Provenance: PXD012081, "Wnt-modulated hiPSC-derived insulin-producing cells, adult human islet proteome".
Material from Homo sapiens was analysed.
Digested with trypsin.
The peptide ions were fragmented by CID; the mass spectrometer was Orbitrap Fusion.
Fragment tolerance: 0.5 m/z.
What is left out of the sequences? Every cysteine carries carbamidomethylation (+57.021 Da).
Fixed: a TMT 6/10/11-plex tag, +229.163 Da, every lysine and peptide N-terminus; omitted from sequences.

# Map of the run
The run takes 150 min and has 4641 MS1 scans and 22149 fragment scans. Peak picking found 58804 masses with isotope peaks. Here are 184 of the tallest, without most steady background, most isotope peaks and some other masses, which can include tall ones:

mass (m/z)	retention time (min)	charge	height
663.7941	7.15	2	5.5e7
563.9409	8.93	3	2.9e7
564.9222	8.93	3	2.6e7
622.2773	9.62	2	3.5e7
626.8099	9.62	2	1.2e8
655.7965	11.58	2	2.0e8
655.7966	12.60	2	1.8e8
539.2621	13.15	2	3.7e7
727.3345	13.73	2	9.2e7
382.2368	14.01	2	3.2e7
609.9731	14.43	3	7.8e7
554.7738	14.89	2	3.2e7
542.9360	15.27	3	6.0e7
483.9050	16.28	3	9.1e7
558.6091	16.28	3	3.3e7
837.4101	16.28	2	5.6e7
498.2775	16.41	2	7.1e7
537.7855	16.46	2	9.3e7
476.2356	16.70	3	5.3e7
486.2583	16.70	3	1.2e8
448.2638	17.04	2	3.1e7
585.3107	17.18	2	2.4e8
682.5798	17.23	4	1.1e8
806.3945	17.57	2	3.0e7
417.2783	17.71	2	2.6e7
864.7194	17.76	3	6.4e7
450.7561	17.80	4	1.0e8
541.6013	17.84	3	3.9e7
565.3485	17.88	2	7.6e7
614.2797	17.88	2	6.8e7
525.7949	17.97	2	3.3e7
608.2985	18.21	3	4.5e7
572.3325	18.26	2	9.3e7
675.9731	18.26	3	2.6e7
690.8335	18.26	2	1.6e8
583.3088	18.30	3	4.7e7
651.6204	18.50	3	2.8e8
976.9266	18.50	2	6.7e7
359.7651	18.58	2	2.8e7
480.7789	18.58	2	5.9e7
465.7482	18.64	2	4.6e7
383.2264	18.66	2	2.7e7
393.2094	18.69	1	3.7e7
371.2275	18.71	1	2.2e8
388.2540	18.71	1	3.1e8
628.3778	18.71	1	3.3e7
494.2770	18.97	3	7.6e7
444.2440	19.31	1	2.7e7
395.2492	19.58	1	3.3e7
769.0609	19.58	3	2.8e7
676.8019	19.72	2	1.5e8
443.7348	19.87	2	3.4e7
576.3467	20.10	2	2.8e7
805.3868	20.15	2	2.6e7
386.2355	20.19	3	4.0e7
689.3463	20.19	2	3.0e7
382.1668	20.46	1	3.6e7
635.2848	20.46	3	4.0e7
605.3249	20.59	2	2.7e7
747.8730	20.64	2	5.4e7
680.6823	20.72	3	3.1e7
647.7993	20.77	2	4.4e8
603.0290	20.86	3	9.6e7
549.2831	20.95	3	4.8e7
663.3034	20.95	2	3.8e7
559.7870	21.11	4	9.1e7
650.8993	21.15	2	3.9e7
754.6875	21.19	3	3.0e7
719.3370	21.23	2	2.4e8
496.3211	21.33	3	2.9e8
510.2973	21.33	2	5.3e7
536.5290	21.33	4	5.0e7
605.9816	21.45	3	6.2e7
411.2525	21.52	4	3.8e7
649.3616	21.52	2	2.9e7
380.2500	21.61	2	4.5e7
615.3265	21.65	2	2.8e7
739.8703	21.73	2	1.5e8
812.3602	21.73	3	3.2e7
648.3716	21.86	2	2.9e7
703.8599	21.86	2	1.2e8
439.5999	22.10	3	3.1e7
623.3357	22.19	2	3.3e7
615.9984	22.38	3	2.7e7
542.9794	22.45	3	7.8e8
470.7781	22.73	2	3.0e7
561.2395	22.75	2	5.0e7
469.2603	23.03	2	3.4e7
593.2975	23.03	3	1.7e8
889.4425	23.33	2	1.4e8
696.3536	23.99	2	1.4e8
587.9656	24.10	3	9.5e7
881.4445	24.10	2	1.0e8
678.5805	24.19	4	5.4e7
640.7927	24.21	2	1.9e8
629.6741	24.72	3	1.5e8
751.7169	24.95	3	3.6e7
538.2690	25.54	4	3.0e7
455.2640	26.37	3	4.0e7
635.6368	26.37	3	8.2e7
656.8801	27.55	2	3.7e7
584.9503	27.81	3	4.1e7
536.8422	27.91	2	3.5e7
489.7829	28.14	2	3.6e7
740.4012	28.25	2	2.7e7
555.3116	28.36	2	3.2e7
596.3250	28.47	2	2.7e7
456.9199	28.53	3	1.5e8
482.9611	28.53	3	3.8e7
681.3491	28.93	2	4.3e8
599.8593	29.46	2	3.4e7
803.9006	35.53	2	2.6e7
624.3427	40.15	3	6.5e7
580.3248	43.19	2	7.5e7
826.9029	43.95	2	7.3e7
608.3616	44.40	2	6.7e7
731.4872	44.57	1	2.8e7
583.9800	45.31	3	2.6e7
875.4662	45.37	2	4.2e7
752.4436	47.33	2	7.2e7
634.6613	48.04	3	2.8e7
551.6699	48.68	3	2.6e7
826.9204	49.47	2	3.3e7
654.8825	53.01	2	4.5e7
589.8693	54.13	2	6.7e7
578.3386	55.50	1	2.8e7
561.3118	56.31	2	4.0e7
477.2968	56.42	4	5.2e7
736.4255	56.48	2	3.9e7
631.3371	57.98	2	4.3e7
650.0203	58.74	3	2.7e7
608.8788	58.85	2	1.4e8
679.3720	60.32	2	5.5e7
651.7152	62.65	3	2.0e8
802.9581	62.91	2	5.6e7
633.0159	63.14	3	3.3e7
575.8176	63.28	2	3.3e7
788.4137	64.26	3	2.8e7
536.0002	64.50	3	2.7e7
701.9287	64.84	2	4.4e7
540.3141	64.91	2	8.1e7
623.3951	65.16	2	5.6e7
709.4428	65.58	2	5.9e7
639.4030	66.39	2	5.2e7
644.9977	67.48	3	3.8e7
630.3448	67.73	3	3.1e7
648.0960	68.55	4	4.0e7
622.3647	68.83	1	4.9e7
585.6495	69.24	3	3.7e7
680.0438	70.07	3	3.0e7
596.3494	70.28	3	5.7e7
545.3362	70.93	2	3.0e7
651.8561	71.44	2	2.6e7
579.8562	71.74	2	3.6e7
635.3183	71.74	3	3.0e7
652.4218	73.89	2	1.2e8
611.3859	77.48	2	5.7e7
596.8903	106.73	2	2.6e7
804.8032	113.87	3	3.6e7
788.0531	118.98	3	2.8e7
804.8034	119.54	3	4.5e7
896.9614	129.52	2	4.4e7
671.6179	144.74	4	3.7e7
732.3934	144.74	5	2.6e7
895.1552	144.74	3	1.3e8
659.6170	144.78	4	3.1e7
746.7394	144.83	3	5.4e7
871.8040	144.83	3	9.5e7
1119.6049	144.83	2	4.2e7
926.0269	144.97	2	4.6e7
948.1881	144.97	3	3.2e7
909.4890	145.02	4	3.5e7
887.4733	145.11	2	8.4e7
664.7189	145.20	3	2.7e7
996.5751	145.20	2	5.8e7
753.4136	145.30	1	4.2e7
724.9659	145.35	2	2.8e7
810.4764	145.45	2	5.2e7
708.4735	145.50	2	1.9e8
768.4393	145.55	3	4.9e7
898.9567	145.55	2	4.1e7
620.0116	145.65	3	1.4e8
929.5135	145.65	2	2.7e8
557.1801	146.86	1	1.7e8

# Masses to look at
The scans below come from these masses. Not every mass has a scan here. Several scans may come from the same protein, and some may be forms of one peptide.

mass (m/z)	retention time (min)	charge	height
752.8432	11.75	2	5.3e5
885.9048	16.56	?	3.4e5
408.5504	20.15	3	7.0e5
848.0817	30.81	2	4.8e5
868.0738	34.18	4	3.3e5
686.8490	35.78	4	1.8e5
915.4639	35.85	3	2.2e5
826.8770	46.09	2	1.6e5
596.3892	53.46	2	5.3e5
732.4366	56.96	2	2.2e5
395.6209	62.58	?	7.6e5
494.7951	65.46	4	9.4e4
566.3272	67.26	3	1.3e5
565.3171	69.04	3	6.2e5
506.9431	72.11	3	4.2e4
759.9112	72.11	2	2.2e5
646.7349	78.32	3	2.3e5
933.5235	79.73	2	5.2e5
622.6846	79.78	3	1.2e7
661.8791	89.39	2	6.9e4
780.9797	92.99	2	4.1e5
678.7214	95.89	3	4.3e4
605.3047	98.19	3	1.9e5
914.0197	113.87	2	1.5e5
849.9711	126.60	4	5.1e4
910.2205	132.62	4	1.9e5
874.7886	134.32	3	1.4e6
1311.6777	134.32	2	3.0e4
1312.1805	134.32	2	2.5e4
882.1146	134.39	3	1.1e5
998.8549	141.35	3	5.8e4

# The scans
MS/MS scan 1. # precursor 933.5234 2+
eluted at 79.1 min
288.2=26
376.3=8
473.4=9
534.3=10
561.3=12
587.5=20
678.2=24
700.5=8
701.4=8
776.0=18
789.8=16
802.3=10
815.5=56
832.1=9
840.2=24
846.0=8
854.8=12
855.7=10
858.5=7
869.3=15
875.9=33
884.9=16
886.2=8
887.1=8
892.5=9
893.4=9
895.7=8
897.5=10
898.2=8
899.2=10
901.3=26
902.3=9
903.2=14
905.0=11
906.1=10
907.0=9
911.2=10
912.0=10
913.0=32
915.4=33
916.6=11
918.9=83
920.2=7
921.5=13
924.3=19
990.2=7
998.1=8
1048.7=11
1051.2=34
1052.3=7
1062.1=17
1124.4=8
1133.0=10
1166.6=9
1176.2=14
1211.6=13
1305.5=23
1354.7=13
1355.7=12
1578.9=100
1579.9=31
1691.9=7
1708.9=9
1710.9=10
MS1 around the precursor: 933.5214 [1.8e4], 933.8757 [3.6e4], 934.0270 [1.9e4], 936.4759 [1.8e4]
Top hit: KLDDFVETGDIR
Est. probability: 0.99
Fragment matches: 288.2 (y2) | 561.3 (y5) | 587.5 (b1) | 700.5 (b2) | 815.5 (b3) | 924.3 (precursor-H2O^2+) | 1051.2 (y9) | 1052.3 (y9 13C) | 1166.6 (y10) | 1305.5 (b7) | 1578.9 (b10) | 1579.9 (b10 13C) | 1691.9 (b11)

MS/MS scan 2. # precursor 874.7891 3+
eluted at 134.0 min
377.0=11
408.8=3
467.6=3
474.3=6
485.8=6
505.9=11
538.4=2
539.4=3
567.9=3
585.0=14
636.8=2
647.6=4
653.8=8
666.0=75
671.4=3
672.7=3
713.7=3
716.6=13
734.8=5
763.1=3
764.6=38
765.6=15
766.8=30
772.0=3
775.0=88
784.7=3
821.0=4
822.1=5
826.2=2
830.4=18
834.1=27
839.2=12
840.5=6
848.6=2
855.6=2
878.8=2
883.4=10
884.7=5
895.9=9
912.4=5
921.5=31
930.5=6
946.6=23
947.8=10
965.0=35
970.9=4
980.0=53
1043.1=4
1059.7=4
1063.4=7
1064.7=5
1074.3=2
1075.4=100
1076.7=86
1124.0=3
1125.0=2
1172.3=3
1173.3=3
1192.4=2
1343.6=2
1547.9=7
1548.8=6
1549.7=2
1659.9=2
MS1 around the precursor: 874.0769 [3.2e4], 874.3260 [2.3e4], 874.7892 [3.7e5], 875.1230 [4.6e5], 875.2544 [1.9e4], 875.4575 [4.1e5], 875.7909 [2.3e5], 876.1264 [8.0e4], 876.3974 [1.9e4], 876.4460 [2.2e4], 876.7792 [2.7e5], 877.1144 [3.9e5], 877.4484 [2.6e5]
Top hit: MTANSVLEPGNSEVSLVCEK
Est. probability: 0.99
Fragment matches: 764.6 (y4) | 765.6 (y4 13C) | 821.0 (b14-H2O^2+) | 839.2 (y13^2+) | 895.9 (y14^2+) | 946.6 (b7) | 980.0 (b17^2+) | 1059.7 (b18^2+) | 1075.4 (b8) | 1124.0 (b19^2+) | 1343.6 (b11) | 1547.9 (y12) | 1548.8 (y12 13C) | 1659.9 (y13-NH3)

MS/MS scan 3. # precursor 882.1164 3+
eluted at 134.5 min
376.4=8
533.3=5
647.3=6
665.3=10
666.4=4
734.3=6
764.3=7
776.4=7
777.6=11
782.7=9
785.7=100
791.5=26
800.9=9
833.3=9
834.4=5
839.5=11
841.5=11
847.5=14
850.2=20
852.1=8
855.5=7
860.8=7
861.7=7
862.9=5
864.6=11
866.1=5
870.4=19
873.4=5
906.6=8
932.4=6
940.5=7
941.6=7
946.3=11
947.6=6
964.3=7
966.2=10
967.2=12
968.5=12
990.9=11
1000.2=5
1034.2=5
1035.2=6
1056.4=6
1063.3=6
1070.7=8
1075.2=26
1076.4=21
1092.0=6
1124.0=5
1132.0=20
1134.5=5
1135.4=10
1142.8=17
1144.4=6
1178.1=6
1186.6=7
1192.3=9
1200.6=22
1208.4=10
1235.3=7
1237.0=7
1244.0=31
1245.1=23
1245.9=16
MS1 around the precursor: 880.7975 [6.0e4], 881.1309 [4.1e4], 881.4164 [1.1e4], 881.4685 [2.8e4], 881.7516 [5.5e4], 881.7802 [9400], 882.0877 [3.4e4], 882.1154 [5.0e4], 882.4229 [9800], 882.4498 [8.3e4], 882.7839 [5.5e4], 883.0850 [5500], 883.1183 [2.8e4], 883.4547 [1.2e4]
Against scan 2, the neutral mass is about 21.98 Da heavier. Recurring here: that scan's b7, b8 and y4. Shifted by that mass, divided by the ion's charge: that scan's b19^2+ to 1135.4, y13^2+ to 850.2.
Top hit: MTANSVLEPGNSEVSLVCEK and a sodium ion in place of a proton (+21.982 Da), position not fixed by the fragments
Est. probability: 0.90
Fragment matches: 665.3 (y3) | 666.4 (y3 13C) | 734.3 (b5) | 764.3 (y4) | 785.7 (y12^2+) | 791.5 (b13^2+) | 833.3 (b6) | 834.4 (b6 13C) | 850.2 (y13^2+) | 946.3 (b7) | 964.3 (y6) | 1056.4 (y17^2+) | 1063.3 (y7) | 1075.2 (b8) | 1076.4 (b8 13C) | 1092.0 (y18^2+) | 1135.4 (b19^2+) | 1142.8 (y19^2+)

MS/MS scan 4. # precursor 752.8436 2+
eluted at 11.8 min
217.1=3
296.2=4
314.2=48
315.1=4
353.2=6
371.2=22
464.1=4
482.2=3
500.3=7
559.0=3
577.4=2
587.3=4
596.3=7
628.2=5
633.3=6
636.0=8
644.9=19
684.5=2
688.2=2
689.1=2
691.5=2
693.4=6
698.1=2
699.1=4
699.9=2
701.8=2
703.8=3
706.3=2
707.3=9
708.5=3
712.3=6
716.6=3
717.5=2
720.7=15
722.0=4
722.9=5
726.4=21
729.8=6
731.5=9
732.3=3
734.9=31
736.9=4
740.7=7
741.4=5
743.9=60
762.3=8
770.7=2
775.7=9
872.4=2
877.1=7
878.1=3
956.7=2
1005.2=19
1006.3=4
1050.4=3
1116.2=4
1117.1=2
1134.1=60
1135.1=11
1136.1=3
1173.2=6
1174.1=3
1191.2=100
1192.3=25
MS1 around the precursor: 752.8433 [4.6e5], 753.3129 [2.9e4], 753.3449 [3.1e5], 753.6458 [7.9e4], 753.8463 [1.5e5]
Top hit: M(ox)QQEDQEGPPT
Est. probability: 0.99
Fragment matches: 217.1 (y2) | 296.2 (y3-H2O) | 314.2 (y3) | 353.2 (y4-H2O) | 371.2 (y4) | 482.2 (y5-H2O) | 500.3 (y5) | 628.2 (y6) | 633.3 (b3) | 726.4 (y7-NH3) | 743.9 (precursor-H2O^2+) | 762.3 (b4) | 872.4 (y8) | 1005.2 (b6) | 1006.3 (b6 13C) | 1191.2 (b8) | 1192.3 (b8 13C)

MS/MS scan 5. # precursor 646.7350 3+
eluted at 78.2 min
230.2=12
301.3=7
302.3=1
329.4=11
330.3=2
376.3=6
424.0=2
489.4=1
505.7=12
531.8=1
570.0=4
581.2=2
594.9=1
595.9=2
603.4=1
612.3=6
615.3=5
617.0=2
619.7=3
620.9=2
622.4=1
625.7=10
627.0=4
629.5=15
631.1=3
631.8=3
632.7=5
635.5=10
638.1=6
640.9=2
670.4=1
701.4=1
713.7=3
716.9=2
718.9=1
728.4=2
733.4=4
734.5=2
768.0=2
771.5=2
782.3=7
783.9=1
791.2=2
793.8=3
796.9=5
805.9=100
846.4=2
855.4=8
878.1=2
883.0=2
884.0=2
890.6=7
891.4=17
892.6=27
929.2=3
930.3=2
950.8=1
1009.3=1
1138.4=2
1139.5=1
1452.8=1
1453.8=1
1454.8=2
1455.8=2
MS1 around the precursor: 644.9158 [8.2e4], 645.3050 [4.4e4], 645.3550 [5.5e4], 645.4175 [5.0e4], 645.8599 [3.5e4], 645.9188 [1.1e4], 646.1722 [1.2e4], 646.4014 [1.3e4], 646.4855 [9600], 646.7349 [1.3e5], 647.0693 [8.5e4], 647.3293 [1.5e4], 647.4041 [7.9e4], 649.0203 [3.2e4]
Top hit: VPSSTVEYLKK
Est. probability: 0.99
Fragment matches: 301.3 (a1) | 329.4 (b1) | 376.3 (y1) | 505.7 (y4^2+) | 570.0 (y5^2+) | 619.7 (y6^2+) | 640.9 (precursor-H2O^3+) | 713.7 (y8^2+) | 733.4 (y2) | 734.5 (y2 13C) | 782.3 (b10^2+) | 805.9 (y10^2+)

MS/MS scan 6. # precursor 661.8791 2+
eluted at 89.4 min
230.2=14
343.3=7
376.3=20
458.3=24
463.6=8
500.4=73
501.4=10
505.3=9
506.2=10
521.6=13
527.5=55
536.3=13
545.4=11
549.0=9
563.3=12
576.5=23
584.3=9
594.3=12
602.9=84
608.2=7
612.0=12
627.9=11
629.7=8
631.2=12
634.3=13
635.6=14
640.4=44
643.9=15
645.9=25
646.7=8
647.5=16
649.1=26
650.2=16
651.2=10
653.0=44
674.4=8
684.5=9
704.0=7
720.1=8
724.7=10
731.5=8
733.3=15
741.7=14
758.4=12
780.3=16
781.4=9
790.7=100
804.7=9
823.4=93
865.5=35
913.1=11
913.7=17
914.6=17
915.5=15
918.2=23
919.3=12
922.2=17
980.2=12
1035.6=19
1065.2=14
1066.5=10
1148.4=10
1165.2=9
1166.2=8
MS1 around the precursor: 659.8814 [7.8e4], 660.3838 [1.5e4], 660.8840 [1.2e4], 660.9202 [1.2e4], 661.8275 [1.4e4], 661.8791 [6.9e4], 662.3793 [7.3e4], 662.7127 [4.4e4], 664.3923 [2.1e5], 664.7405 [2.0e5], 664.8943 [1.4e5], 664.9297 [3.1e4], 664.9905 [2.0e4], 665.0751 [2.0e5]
Top hit: IDSYDVIIR
Est. probability: 0.99
Fragment matches: 343.3 (b1) | 458.3 (b2) | 500.4 (y4) | 501.4 (y4 13C) | 545.4 (b3) | 653.0 (precursor-H2O^2+) | 823.4 (b5) | 865.5 (y7) | 1035.6 (b7)

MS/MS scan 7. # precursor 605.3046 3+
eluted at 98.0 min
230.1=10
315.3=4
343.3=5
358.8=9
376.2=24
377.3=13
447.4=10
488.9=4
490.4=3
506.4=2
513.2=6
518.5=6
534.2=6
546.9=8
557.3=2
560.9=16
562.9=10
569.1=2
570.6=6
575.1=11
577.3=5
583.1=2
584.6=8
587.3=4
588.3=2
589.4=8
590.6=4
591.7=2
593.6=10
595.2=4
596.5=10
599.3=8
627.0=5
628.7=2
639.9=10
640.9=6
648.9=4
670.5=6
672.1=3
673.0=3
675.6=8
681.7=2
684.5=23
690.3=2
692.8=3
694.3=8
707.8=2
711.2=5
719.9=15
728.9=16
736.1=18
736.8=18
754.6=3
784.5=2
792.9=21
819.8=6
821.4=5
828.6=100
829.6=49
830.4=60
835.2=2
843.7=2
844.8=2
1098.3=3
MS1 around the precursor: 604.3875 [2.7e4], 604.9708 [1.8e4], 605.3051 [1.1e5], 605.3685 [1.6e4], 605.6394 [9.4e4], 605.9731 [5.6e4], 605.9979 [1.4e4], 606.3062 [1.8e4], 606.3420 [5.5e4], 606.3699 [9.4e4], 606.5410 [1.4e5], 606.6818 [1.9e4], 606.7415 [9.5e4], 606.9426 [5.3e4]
Top hit: IGAFGYMECSAK with a sodium ion in place of a proton (+21.982 Da) (unlocalised)
Est. probability: 0.90
Fragment matches: 315.3 (a1) | 343.3 (b1) | 376.2 (y1) | 447.4 (y2) | 488.9 (y6^2+) | 534.2 (y3) | 560.9 (b8^2+) | 684.5 (b10^2+) | 694.3 (y4) | 707.8 (y10^2+) | 719.9 (b11^2+) | 736.8 (y11^2+)

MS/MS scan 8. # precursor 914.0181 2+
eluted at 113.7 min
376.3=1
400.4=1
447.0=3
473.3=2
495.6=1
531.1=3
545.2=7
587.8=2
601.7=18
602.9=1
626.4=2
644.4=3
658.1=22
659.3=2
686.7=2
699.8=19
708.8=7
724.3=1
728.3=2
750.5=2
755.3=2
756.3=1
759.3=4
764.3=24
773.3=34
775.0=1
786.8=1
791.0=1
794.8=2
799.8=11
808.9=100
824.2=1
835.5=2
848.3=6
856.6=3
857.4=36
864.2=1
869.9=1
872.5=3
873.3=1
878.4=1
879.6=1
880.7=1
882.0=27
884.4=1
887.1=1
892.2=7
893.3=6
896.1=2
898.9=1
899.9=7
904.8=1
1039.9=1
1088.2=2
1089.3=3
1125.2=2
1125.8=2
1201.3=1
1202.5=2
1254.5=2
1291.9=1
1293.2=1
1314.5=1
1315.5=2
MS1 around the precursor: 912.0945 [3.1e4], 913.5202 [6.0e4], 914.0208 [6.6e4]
Top hit: no confident match

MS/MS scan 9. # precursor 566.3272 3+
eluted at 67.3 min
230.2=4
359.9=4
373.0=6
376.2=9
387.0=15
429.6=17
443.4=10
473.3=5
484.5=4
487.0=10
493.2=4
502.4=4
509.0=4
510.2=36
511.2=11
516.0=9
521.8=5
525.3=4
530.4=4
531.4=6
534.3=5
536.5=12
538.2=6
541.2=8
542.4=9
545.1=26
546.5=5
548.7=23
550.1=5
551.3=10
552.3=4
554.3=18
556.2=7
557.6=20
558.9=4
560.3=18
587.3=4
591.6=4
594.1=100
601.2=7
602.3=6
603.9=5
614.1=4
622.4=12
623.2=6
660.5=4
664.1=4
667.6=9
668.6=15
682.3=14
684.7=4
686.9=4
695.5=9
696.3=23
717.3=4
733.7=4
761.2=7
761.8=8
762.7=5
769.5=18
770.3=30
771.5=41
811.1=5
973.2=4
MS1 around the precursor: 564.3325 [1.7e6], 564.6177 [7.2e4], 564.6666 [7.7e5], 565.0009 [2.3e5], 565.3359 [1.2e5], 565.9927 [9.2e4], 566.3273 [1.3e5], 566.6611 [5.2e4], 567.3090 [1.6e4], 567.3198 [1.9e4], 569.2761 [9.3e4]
Top hit: KGQISVDGFMR as its M+1 isotope
Est. probability: 0.99
Fragment matches: 387.0 (b3^2+) | 443.4 (b4^2+) | 487.0 (b5^2+) | 493.2 (y4-NH3) | 510.2 (y4) | 511.2 (y4 13C) | 536.5 (b6^2+) | 560.3 (precursor-H2O^3+) | 587.3 (b1) | 594.1 (b7^2+) | 622.4 (b8^2+) | 696.3 (b9^2+)

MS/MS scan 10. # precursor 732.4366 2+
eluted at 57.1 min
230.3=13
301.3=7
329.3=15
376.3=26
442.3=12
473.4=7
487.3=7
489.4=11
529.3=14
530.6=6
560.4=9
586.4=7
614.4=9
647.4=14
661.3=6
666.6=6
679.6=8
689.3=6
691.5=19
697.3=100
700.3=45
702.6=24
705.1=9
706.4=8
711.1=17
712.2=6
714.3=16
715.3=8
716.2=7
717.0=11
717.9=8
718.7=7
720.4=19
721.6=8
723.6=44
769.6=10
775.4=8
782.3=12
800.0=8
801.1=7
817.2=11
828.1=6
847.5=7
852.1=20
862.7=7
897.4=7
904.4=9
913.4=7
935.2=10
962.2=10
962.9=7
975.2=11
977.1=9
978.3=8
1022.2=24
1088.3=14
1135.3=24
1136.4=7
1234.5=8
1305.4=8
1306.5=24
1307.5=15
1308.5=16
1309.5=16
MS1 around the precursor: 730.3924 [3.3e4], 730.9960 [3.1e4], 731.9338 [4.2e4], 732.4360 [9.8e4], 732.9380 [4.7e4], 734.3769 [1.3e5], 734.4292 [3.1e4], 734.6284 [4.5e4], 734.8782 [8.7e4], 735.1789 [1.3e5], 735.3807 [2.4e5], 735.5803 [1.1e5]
Top hit: VLSCQSALK
Est. probability: 0.99
Fragment matches: 301.3 (a1) | 329.3 (b1) | 376.3 (y1) | 442.3 (b2) | 489.4 (y2) | 529.3 (b3) | 560.4 (y3) | 647.4 (y4) | 661.3 (a4) | 689.3 (b4) | 723.6 (precursor-H2O^2+) | 775.4 (y5) | 817.2 (b5) | 904.4 (b6) | 935.2 (y6) | 975.2 (b7) | 1088.3 (b8) | 1135.3 (y8) | 1136.4 (y8 13C)

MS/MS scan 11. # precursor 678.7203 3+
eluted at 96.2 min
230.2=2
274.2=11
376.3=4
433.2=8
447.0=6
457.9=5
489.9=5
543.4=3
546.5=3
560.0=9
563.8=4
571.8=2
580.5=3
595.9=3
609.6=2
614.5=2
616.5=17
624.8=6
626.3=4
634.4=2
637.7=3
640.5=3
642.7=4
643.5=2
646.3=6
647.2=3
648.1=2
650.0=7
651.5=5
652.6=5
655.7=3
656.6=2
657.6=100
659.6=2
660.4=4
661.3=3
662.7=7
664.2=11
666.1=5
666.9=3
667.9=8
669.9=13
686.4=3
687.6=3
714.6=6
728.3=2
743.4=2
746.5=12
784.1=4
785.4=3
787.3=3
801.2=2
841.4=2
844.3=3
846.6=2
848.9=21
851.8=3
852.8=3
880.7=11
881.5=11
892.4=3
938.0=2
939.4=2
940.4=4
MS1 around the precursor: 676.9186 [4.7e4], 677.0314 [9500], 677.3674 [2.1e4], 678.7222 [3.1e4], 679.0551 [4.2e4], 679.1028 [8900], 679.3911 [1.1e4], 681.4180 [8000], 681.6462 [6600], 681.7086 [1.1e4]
Top hit: KTGFPEIIM(ox)PGDVR
Est. probability: 0.85
Fragment matches: 274.2 (y2) | 543.4 (y5) | 560.0 (b6^2+) | 571.8 (y10^2+) | 616.5 (b7^2+) | 664.2 (b8-H2O^2+) | 746.5 (b9^2+)

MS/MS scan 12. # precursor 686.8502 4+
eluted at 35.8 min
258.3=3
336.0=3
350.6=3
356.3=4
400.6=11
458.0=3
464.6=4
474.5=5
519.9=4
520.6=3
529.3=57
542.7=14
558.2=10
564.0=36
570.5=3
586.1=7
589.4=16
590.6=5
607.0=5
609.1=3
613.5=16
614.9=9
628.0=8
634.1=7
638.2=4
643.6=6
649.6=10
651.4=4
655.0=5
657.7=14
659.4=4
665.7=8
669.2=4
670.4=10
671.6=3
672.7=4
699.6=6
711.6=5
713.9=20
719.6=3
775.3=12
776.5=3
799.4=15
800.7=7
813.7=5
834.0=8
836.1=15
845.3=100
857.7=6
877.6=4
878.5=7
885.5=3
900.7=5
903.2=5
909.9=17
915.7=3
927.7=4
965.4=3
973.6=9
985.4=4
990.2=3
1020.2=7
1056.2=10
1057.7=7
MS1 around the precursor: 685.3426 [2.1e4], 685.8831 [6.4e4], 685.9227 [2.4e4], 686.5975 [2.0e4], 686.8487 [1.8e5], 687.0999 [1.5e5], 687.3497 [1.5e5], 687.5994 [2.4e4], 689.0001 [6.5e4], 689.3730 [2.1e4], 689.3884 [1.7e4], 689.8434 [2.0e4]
Top hit: GPSAAGEQEPDKESGASVDEVAR
Est. probability: 0.99
Fragment matches: 356.3 (a2) | 400.6 (b7^2+) | 474.5 (y4) | 564.0 (y14^3+) | 589.4 (y5) | 613.5 (b5) | 649.6 (y16^3+) | 670.4 (b6) | 671.6 (b6 13C) | 775.3 (y7) | 776.5 (y7 13C) | 799.4 (b7) | 813.7 (b12^2+) | 836.1 (y14-H2O^2+) | 845.3 (y14^2+) | 885.5 (y9-H2O) | 909.9 (y15^2+) | 927.7 (b8) | 973.6 (y16^2+ or y10-NH3)

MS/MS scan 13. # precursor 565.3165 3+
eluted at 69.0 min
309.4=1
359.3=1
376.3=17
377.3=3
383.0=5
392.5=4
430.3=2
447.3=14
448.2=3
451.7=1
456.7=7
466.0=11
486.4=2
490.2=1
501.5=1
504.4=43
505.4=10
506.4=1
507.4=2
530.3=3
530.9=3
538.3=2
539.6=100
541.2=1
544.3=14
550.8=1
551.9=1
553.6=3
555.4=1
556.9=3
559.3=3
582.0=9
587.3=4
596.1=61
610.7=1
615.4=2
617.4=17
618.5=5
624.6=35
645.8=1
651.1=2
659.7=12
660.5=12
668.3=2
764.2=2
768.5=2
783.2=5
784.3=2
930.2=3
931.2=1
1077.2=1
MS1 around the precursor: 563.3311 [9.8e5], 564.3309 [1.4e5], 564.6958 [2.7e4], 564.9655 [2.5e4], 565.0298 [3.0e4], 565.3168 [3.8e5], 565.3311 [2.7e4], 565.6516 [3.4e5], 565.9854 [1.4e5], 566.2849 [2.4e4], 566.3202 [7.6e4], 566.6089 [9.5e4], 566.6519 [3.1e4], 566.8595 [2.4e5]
Top hit: HSTLDFM(ox)LGAK
Est. probability: 0.99
Fragment matches: 376.3 (y1) | 377.3 (y1 13C) | 383.0 (y5^2+) | 392.5 (b5^2+) | 430.3 (y2-NH3) | 447.3 (y2) | 448.2 (y2 13C) | 466.0 (b6^2+) | 504.4 (y3) | 505.4 (y3 13C) | 530.3 (b7-H2O^2+) | 539.6 (b7^2+) | 559.3 (precursor-H2O^3+) | 596.1 (b8^2+) | 617.4 (y4) | 618.5 (y4 13C) | 624.6 (b9^2+) | 659.7 (b10^2+)

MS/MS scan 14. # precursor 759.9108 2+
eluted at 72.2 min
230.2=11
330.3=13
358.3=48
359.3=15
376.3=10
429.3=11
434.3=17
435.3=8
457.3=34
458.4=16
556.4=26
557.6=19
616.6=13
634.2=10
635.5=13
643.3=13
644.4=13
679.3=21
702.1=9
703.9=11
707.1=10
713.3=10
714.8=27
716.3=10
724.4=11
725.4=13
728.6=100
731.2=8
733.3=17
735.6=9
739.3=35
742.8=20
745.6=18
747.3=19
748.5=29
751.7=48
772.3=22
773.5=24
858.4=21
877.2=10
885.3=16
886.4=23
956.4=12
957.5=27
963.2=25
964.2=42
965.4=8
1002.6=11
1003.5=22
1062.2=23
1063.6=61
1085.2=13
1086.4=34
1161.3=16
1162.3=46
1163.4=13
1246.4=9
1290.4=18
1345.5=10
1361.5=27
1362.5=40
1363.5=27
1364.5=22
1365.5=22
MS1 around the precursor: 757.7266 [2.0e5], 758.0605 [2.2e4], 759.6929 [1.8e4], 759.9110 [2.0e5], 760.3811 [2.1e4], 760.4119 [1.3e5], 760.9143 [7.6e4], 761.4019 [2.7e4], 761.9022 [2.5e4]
Top hit: QVVSELAECVR
Est. probability: 0.99
Fragment matches: 330.3 (a1) | 358.3 (b1) | 359.3 (b1 13C) | 429.3 (a2) | 434.3 (y3) | 457.3 (b2) | 556.4 (b3) | 634.2 (y5) | 643.3 (b4) | 747.3 (y6) | 772.3 (b5) | 858.4 (y7-H2O) | 885.3 (b6) | 956.4 (b7) | 963.2 (y8)

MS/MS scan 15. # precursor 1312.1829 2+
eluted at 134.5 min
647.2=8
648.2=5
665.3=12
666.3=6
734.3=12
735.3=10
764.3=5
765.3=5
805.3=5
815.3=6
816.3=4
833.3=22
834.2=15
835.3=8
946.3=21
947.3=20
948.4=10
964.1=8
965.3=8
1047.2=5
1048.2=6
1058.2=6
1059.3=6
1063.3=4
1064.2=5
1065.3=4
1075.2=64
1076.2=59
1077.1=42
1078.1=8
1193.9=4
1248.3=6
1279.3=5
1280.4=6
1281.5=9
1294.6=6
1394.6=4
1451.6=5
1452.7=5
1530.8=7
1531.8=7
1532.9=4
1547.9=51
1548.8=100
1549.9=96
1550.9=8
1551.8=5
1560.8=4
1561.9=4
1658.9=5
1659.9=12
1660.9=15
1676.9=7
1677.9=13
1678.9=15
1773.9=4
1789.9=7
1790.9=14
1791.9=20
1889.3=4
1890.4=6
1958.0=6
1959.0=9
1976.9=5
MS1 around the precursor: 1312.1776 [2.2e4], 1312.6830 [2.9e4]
Against scan 2, the neutral mass is about 1.01 Da heavier. Shared peaks include scan 2's b7, b8 and y4.
Top hit: MTANSVLEPGN(deam)SEVSLVCEK
Est. probability: 0.70
Also possible: MTANSVLEPGNSEVSLVCEK as its M+1 isotope (0.15)
Deamidation and a 13C precursor both add about 1 Da.
Fragment matches, assuming the first: 665.3 (y3) | 666.3 (y3 13C) | 734.3 (b5) | 764.3 (y4) | 815.3 (b6-H2O) | 833.3 (b6) | 946.3 (b7) | 1075.2 (b8) | 1394.6 (y10) | 1451.6 (y11) | 1530.8 (y12-H2O) | 1548.8 (y12) | 1549.9 (y12 13C) | 1560.8 (b13) | 1561.9 (b13 13C) | 1659.9 (b14) | 1660.9 (y13-NH3) | 1677.9 (y13) | 1678.9 (y13 13C) | 1773.9 (y14-NH3) | 1790.9 (y14) | 1959.0 (b17) | 1976.9 (y16)

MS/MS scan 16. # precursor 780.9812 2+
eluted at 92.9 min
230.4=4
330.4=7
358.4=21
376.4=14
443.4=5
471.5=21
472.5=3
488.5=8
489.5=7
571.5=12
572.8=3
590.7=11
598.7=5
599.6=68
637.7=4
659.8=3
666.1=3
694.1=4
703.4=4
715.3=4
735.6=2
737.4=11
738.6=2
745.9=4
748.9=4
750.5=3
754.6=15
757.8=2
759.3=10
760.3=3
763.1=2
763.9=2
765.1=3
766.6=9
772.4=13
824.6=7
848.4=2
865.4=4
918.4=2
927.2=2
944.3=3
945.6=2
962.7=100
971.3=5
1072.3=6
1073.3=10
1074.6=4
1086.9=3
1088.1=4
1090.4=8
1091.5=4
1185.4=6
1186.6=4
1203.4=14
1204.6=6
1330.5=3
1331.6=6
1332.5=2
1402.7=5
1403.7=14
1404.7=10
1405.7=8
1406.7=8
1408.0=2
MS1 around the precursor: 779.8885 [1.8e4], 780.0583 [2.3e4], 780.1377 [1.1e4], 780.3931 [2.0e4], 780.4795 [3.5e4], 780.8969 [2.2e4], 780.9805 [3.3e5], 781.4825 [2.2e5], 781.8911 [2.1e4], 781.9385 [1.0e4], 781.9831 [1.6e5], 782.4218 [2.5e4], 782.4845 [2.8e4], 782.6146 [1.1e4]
Top hit: QLQPQFTLK
Est. probability: 0.99
Fragment matches: 330.4 (a1) | 358.4 (b1) | 376.4 (y1) | 443.4 (a2) | 471.5 (b2) | 571.5 (a3) | 590.7 (y3) | 599.6 (b3) | 737.4 (y4) | 738.6 (y4 13C) | 772.4 (precursor-H2O^2+) | 824.6 (b5) | 945.6 (y6-NH3) | 962.7 (y6)

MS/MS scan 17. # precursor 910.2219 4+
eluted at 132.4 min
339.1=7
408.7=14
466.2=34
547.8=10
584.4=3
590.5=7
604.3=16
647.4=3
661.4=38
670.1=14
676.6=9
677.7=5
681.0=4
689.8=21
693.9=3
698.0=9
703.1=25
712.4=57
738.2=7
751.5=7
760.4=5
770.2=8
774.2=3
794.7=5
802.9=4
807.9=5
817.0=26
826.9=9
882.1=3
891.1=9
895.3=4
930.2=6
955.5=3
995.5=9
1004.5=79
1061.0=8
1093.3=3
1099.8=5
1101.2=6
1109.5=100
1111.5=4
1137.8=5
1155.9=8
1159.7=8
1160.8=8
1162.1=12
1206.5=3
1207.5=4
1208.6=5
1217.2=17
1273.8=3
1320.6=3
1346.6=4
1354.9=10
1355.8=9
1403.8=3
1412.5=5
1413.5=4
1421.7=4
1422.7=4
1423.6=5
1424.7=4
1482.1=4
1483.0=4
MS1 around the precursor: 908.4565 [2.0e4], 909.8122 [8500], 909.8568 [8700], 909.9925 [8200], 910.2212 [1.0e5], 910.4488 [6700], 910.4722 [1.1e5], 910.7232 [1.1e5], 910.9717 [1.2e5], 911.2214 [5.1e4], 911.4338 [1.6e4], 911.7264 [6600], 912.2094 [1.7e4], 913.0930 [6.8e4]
Top hit: KLDDYLNTPLPEEIDANTCGEDKGSR
Est. probability: 0.99
Fragment matches: 408.7 (b3^2+) | 466.2 (b4^2+) | 547.8 (b5^2+) | 604.3 (b6^2+) | 676.6 (y4) | 677.7 (y4 13C) | 712.4 (y11^2+) | 826.9 (y13^2+) | 891.1 (y14^2+) | 955.5 (y15^2+) | 1109.5 (y18^2+) | 1159.7 (y19^2+) | 1320.6 (b7) | 1354.9 (y22^2+) | 1412.5 (y23^2+) | 1421.7 (b8) | 1422.7 (b8 13C) | 1423.6 (y11) | 1424.7 (y11 13C)

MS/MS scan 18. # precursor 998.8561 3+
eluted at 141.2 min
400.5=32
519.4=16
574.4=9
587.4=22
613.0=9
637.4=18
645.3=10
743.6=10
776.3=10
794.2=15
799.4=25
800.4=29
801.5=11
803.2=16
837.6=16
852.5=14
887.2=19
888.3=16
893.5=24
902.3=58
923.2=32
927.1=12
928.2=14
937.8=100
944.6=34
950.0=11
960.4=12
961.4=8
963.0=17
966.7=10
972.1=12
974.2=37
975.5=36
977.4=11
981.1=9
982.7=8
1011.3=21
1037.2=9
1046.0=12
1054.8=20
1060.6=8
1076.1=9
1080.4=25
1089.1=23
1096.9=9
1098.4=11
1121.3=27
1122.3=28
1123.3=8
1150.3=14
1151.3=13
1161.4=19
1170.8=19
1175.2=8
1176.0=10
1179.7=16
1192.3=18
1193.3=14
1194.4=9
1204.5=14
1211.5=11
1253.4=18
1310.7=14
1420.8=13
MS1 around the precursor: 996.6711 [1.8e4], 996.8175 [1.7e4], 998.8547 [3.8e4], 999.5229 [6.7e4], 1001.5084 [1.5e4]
Top hit: KPDQPSLTCTSEAFSSYFNK
Est. probability: 0.99
Fragment matches: 400.5 (b3^2+ or y4^2+) | 587.4 (b1) | 613.0 (b7^2+) | 637.4 (y3) | 743.6 (b9^2+) | 799.4 (b3) | 800.4 (y4) | 801.5 (y4 13C) | 837.6 (b11^2+) | 887.2 (y5) | 902.3 (b12^2+) | 937.8 (b13^2+) | 974.2 (y6) | 1098.4 (y17^2+ or b16^2+) | 1121.3 (y7) | 1179.7 (b17^2+) | 1192.3 (y8) | 1193.3 (y8 13C) | 1204.5 (y19^2+) | 1253.4 (b18^2+)

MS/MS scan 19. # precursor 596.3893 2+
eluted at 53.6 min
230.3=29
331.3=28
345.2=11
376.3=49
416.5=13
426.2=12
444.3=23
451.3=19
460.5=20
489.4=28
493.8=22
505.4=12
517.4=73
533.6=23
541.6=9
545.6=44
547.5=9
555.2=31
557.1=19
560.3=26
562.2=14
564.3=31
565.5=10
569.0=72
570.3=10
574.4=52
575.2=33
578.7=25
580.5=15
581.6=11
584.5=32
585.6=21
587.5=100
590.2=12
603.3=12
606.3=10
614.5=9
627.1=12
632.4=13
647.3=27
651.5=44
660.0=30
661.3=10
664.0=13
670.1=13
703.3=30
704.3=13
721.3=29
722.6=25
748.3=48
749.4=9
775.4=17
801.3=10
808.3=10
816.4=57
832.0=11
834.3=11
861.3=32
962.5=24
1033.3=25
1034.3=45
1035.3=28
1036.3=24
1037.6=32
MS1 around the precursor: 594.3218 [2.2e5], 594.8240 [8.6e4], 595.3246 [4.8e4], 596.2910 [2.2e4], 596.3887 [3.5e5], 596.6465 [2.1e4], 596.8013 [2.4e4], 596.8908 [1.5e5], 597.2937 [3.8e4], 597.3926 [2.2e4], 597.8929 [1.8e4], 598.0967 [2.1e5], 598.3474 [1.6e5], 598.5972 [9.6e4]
Top hit: TITSALK
Est. probability: 0.50
Also possible: TLTSALK (0.50)
These differ only by I and L, which have the same mass.
Fragment matches, assuming the first: 331.3 (b1) | 376.3 (y1) | 426.2 (b2-H2O) | 444.3 (b2) | 489.4 (y2) | 517.4 (a3) | 560.3 (y3) | 587.5 (precursor-H2O^2+) | 632.4 (b4) | 647.3 (y4) | 703.3 (b5) | 704.3 (b5 13C) | 748.3 (y5) | 749.4 (y5 13C) | 816.4 (b6) | 861.3 (y6)

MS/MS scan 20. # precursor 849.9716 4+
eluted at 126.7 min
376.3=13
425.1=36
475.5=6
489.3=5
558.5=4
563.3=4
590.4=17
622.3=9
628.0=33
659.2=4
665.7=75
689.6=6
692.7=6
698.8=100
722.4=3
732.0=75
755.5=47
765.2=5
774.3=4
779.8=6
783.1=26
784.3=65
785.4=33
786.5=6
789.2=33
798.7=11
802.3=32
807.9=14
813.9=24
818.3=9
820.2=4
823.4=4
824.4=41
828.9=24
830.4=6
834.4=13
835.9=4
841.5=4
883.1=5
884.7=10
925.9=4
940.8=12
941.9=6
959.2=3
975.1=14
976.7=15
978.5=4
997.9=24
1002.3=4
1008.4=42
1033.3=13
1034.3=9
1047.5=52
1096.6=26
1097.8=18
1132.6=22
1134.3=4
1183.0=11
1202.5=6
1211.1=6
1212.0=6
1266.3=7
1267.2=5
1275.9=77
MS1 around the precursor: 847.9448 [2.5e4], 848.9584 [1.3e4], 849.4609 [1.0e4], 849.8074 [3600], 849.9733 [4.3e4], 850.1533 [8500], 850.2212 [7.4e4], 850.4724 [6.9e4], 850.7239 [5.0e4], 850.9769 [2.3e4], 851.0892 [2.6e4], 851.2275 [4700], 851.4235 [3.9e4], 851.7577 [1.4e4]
Top hit: TAHLDEEVNKGDILVVATGQPEM(ox)VK
Est. probability: 0.99
Fragment matches: 376.3 (y1) | 475.5 (y2) | 590.4 (b12^3+) | 622.3 (y3) | 628.0 (b13^3+) | 665.7 (b14^3+) | 698.8 (b15^3+) | 755.5 (b17^3+) | 789.2 (b18^3+) | 798.7 (b10^2+) | 807.9 (b19^3+) | 830.4 (y5-H2O) | 884.7 (b12^2+) | 940.8 (b13^2+) | 975.1 (b23^3+) | 976.7 (y6) | 997.9 (b14^2+) | 1047.5 (b15^2+) | 1096.6 (b16^2+ or a8) | 1132.6 (b17^2+) | 1183.0 (b18^2+) | 1211.1 (b19^2+) | 1266.3 (b20-H2O^2+)

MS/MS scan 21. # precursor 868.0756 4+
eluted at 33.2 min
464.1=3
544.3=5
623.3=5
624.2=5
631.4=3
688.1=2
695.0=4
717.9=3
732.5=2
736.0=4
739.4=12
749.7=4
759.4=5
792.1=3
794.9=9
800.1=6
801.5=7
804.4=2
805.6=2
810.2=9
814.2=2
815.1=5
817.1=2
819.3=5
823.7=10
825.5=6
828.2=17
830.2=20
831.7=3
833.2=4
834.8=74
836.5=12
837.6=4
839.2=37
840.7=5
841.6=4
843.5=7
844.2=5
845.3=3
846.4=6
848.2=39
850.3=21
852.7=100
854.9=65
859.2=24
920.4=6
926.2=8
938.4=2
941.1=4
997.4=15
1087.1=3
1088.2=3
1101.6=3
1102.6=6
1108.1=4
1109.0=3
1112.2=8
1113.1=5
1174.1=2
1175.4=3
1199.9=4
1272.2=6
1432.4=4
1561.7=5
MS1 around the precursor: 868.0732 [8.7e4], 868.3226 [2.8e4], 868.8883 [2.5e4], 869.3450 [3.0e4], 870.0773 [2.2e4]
Top hit: unassigned

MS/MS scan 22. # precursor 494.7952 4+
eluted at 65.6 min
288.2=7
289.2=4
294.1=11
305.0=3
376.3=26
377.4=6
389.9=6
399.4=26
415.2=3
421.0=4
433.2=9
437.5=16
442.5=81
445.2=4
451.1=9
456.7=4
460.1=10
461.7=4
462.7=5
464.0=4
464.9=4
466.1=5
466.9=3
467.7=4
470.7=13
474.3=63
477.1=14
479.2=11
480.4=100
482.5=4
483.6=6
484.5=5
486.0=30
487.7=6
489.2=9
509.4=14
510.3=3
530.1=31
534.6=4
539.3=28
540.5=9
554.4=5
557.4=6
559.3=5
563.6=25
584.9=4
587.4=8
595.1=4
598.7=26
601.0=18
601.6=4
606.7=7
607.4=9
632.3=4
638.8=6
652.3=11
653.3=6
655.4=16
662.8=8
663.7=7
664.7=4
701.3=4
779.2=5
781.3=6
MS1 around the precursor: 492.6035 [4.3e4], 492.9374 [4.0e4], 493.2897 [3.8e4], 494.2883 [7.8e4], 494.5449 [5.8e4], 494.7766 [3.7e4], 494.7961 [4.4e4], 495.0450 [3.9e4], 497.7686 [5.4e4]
Top hit: GWKEVHELYK
Est. probability: 0.99
Fragment matches: 376.3 (y1) | 377.4 (y1 13C) | 399.4 (b6^3+) | 442.5 (b7^3+) | 445.2 (a2) | 460.1 (y5^2+) | 480.4 (b4^2+ or b8^3+) | 509.4 (y6^2+) | 530.1 (b5^2+) | 539.3 (y2) | 540.5 (y2 13C) | 598.7 (b6^2+) | 652.3 (y3) | 653.3 (y3 13C)

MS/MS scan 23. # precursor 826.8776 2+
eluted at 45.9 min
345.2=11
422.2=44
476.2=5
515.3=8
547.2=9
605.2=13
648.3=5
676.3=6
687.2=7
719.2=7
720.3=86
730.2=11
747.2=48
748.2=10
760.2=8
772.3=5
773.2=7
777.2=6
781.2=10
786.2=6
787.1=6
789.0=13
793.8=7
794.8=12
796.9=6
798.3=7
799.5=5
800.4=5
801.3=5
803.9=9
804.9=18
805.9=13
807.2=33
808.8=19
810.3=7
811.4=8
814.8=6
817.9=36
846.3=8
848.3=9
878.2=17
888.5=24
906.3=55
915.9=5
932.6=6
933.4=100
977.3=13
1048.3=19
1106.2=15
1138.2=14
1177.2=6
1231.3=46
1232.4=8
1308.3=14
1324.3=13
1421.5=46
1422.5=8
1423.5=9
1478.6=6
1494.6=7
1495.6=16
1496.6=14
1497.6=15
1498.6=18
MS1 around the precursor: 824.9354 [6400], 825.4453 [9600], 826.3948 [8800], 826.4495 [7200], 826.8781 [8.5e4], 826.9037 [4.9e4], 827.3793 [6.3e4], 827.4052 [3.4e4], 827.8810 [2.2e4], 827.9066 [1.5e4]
Top hit: DMEDSVPLDCSR
Est. probability: 0.99
Fragment matches: 345.2 (b1) | 422.2 (y3) | 476.2 (b2) | 605.2 (b3) | 720.3 (b4) | 730.2 (y6-NH3) | 747.2 (y6) | 748.2 (y6 13C) | 807.2 (b5) | 817.9 (precursor-H2O^2+) | 846.3 (y7) | 906.3 (b6) | 933.4 (y8) | 1048.3 (y9) | 1231.3 (b9) | 1232.4 (b9 13C) | 1308.3 (y11) | 1478.6 (b11)

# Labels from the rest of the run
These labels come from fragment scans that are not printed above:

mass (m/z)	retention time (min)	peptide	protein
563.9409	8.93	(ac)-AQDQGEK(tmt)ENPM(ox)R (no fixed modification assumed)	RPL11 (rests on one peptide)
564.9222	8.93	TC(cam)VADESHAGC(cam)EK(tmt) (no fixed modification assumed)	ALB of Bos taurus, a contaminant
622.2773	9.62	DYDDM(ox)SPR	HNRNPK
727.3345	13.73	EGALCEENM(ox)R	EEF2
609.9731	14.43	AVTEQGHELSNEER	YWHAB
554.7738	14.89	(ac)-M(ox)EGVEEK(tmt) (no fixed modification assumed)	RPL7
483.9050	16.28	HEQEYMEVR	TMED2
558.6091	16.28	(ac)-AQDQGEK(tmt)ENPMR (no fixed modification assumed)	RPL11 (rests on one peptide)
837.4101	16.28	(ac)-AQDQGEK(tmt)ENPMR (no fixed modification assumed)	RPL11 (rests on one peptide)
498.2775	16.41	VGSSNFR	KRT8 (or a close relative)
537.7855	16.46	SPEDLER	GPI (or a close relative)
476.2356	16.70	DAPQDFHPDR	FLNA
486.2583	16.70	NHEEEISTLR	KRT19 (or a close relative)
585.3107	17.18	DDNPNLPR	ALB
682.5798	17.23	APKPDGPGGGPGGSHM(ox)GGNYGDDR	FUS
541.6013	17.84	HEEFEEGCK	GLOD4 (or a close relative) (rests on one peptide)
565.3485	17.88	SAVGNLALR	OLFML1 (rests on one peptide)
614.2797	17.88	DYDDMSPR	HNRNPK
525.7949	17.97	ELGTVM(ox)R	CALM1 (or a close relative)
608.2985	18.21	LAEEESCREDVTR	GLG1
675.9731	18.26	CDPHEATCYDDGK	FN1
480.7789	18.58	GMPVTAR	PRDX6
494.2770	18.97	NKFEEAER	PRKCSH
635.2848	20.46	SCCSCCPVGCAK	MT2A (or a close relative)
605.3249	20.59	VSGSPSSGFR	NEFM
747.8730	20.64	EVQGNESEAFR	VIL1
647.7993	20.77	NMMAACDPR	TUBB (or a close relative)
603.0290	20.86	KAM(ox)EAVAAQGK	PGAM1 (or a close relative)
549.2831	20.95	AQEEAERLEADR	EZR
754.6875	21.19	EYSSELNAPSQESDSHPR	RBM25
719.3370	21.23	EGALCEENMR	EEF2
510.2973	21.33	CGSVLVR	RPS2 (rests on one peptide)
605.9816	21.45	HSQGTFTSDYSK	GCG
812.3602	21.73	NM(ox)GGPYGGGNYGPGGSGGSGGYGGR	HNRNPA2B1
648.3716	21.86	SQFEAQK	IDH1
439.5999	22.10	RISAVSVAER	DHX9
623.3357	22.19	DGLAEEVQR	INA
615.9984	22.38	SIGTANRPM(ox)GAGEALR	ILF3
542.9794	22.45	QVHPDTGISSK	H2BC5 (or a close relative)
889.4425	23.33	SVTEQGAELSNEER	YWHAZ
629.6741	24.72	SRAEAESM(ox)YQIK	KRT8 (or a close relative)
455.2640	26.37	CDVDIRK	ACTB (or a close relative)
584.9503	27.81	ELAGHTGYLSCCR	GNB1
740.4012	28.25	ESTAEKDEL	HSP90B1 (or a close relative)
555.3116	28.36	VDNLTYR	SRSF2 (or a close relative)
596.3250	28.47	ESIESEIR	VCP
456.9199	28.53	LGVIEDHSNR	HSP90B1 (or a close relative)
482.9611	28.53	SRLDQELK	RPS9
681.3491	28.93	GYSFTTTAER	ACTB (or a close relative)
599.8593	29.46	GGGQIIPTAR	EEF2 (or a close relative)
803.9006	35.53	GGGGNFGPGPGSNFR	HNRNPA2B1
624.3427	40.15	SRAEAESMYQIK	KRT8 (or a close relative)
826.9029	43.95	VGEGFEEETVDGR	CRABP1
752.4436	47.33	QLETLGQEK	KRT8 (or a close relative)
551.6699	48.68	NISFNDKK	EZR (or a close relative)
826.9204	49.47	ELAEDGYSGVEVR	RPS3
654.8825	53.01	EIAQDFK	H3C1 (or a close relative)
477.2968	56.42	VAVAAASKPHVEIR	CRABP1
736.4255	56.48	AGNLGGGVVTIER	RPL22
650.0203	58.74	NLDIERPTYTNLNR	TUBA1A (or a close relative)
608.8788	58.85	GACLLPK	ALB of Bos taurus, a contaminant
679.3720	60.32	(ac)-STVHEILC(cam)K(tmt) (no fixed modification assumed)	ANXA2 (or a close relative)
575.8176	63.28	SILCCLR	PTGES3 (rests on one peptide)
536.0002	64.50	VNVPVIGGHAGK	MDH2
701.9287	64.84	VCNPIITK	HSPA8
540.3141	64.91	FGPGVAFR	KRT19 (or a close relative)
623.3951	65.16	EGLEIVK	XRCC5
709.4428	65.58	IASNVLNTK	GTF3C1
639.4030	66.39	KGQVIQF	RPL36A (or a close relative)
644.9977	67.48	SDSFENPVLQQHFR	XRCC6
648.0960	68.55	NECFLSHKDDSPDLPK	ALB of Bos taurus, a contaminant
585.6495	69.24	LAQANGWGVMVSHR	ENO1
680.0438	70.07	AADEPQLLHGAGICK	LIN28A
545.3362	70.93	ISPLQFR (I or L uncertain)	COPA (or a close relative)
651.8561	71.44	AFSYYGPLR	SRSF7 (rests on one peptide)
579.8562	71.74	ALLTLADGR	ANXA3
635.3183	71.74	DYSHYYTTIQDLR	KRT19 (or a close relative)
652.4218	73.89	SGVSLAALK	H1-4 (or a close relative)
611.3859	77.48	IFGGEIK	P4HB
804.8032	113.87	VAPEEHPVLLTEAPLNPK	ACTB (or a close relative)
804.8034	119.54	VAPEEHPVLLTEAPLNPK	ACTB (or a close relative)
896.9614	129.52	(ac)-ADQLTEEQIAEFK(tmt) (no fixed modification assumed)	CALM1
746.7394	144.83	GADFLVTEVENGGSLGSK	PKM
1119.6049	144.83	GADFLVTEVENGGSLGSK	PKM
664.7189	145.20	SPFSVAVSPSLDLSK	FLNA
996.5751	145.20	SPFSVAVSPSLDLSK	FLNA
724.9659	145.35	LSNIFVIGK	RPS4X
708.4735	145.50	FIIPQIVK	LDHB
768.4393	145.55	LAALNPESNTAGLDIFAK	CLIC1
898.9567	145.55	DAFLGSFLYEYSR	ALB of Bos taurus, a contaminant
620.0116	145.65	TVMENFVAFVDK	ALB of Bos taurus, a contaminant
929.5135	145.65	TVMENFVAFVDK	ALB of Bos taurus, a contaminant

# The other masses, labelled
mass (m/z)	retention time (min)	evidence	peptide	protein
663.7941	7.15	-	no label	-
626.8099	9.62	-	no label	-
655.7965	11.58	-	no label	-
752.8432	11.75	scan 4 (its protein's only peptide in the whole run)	M(ox)QQEDQEGPPT	DNAJC17 (rests on one peptide)
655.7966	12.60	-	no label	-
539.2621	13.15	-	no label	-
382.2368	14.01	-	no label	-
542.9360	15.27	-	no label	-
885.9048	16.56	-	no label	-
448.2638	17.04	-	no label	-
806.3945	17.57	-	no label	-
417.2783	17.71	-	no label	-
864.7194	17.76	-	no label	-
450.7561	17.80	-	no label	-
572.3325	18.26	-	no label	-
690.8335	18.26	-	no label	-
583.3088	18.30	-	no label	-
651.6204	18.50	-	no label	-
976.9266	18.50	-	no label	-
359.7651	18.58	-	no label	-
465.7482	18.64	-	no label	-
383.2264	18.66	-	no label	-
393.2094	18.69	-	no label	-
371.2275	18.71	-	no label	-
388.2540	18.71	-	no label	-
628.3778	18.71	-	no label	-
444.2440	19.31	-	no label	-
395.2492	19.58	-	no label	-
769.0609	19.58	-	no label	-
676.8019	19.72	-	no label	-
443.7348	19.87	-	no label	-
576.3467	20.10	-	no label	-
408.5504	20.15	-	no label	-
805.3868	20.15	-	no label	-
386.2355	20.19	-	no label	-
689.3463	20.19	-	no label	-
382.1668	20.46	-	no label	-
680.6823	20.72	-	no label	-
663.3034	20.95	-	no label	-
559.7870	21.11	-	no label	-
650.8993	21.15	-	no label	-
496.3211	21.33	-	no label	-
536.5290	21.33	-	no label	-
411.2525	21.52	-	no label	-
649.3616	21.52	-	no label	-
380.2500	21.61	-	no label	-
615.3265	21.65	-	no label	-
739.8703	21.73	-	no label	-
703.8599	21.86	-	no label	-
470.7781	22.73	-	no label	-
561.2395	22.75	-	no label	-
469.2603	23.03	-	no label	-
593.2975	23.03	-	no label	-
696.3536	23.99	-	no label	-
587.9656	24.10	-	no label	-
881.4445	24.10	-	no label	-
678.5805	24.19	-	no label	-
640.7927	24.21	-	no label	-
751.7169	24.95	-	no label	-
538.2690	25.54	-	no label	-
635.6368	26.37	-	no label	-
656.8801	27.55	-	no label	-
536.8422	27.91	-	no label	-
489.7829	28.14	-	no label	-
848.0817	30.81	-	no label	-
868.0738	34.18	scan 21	no label	-
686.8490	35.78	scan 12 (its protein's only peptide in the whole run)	GPSAAGEQEPDKESGASVDEVAR	METAP2 (rests on one peptide)
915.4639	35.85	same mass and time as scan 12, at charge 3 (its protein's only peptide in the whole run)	GPSAAGEQEPDKESGASVDEVAR	METAP2 (rests on one peptide)
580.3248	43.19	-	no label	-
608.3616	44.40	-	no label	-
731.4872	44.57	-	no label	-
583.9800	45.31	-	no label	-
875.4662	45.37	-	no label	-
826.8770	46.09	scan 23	DMEDSVPLDCSR	VANGL2
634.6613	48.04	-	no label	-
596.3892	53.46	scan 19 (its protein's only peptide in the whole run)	TITSALK (I or L uncertain)	AMMECR1 (or a close relative) (rests on one peptide)
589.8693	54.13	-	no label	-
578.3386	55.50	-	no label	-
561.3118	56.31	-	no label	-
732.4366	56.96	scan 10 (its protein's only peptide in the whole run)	VLSCQSALK	SALL1 (or a close relative) (rests on one peptide)
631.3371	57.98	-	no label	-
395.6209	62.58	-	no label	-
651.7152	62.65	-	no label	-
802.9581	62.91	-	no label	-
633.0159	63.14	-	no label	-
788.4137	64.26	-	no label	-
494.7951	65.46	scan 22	GWKEVHELYK	RO60
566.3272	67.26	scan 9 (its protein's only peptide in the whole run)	KGQISVDGFMR as its M+1 isotope	PLCB1 (rests on one peptide)
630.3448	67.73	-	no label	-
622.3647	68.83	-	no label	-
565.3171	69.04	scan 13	HSTLDFM(ox)LGAK	SMS
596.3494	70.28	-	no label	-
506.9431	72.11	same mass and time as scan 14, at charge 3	QVVSELAECVR	GEMIN4
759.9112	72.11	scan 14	QVVSELAECVR	GEMIN4
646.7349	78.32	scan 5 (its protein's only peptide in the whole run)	VPSSTVEYLKK	AAMDC (rests on one peptide)
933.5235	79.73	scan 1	KLDDFVETGDIR	SCARB2
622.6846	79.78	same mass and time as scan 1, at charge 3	KLDDFVETGDIR	SCARB2
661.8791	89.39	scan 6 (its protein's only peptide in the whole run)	IDSYDVIIR	ST3GAL6 (rests on one peptide)
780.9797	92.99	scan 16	QLQPQFTLK	VANGL2
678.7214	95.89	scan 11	KTGFPEIIM(ox)PGDVR	DOCK1
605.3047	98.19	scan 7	IGAFGYMECSAK with a sodium ion in place of a proton (+21.982 Da); the site is not settled	RHOA
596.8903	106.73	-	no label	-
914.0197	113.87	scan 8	no label	-
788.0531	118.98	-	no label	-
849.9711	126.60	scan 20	TAHLDEEVNKGDILVVATGQPEM(ox)VK	MTHFD1
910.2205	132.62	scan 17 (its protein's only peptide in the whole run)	KLDDYLNTPLPEEIDANTCGEDKGSR	CLIC5 (rests on one peptide)
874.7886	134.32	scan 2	MTANSVLEPGNSEVSLVCEK	RO60
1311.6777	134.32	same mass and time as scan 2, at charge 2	MTANSVLEPGNSEVSLVCEK	RO60
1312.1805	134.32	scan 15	MTANSVLEPGN(deam)SEVSLVCEK (uncertain)	RO60
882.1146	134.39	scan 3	MTANSVLEPGNSEVSLVCEK with a sodium ion in place of a proton (+21.982 Da) (unlocalised)	RO60
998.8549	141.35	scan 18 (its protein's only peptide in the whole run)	KPDQPSLTCTSEAFSSYFNK	DAB1 (rests on one peptide)
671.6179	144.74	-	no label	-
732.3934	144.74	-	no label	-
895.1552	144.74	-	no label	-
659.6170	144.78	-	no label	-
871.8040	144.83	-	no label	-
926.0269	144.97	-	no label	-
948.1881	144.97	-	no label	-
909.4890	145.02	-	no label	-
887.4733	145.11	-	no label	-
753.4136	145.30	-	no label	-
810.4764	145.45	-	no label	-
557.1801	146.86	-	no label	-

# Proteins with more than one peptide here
- Scans 2, 3, 15 and 22: 2 peptides of RNA-binding protein RO60 (RO60, P10155). These scans cover residues 205-214 and 288-307 of its 538 residues.
- Scans 16 and 23: 2 peptides of Vang-like protein 2 (VANGL2, Q9ULK5). These scans cover residues 94-105 and 241-249 of its 521 residues.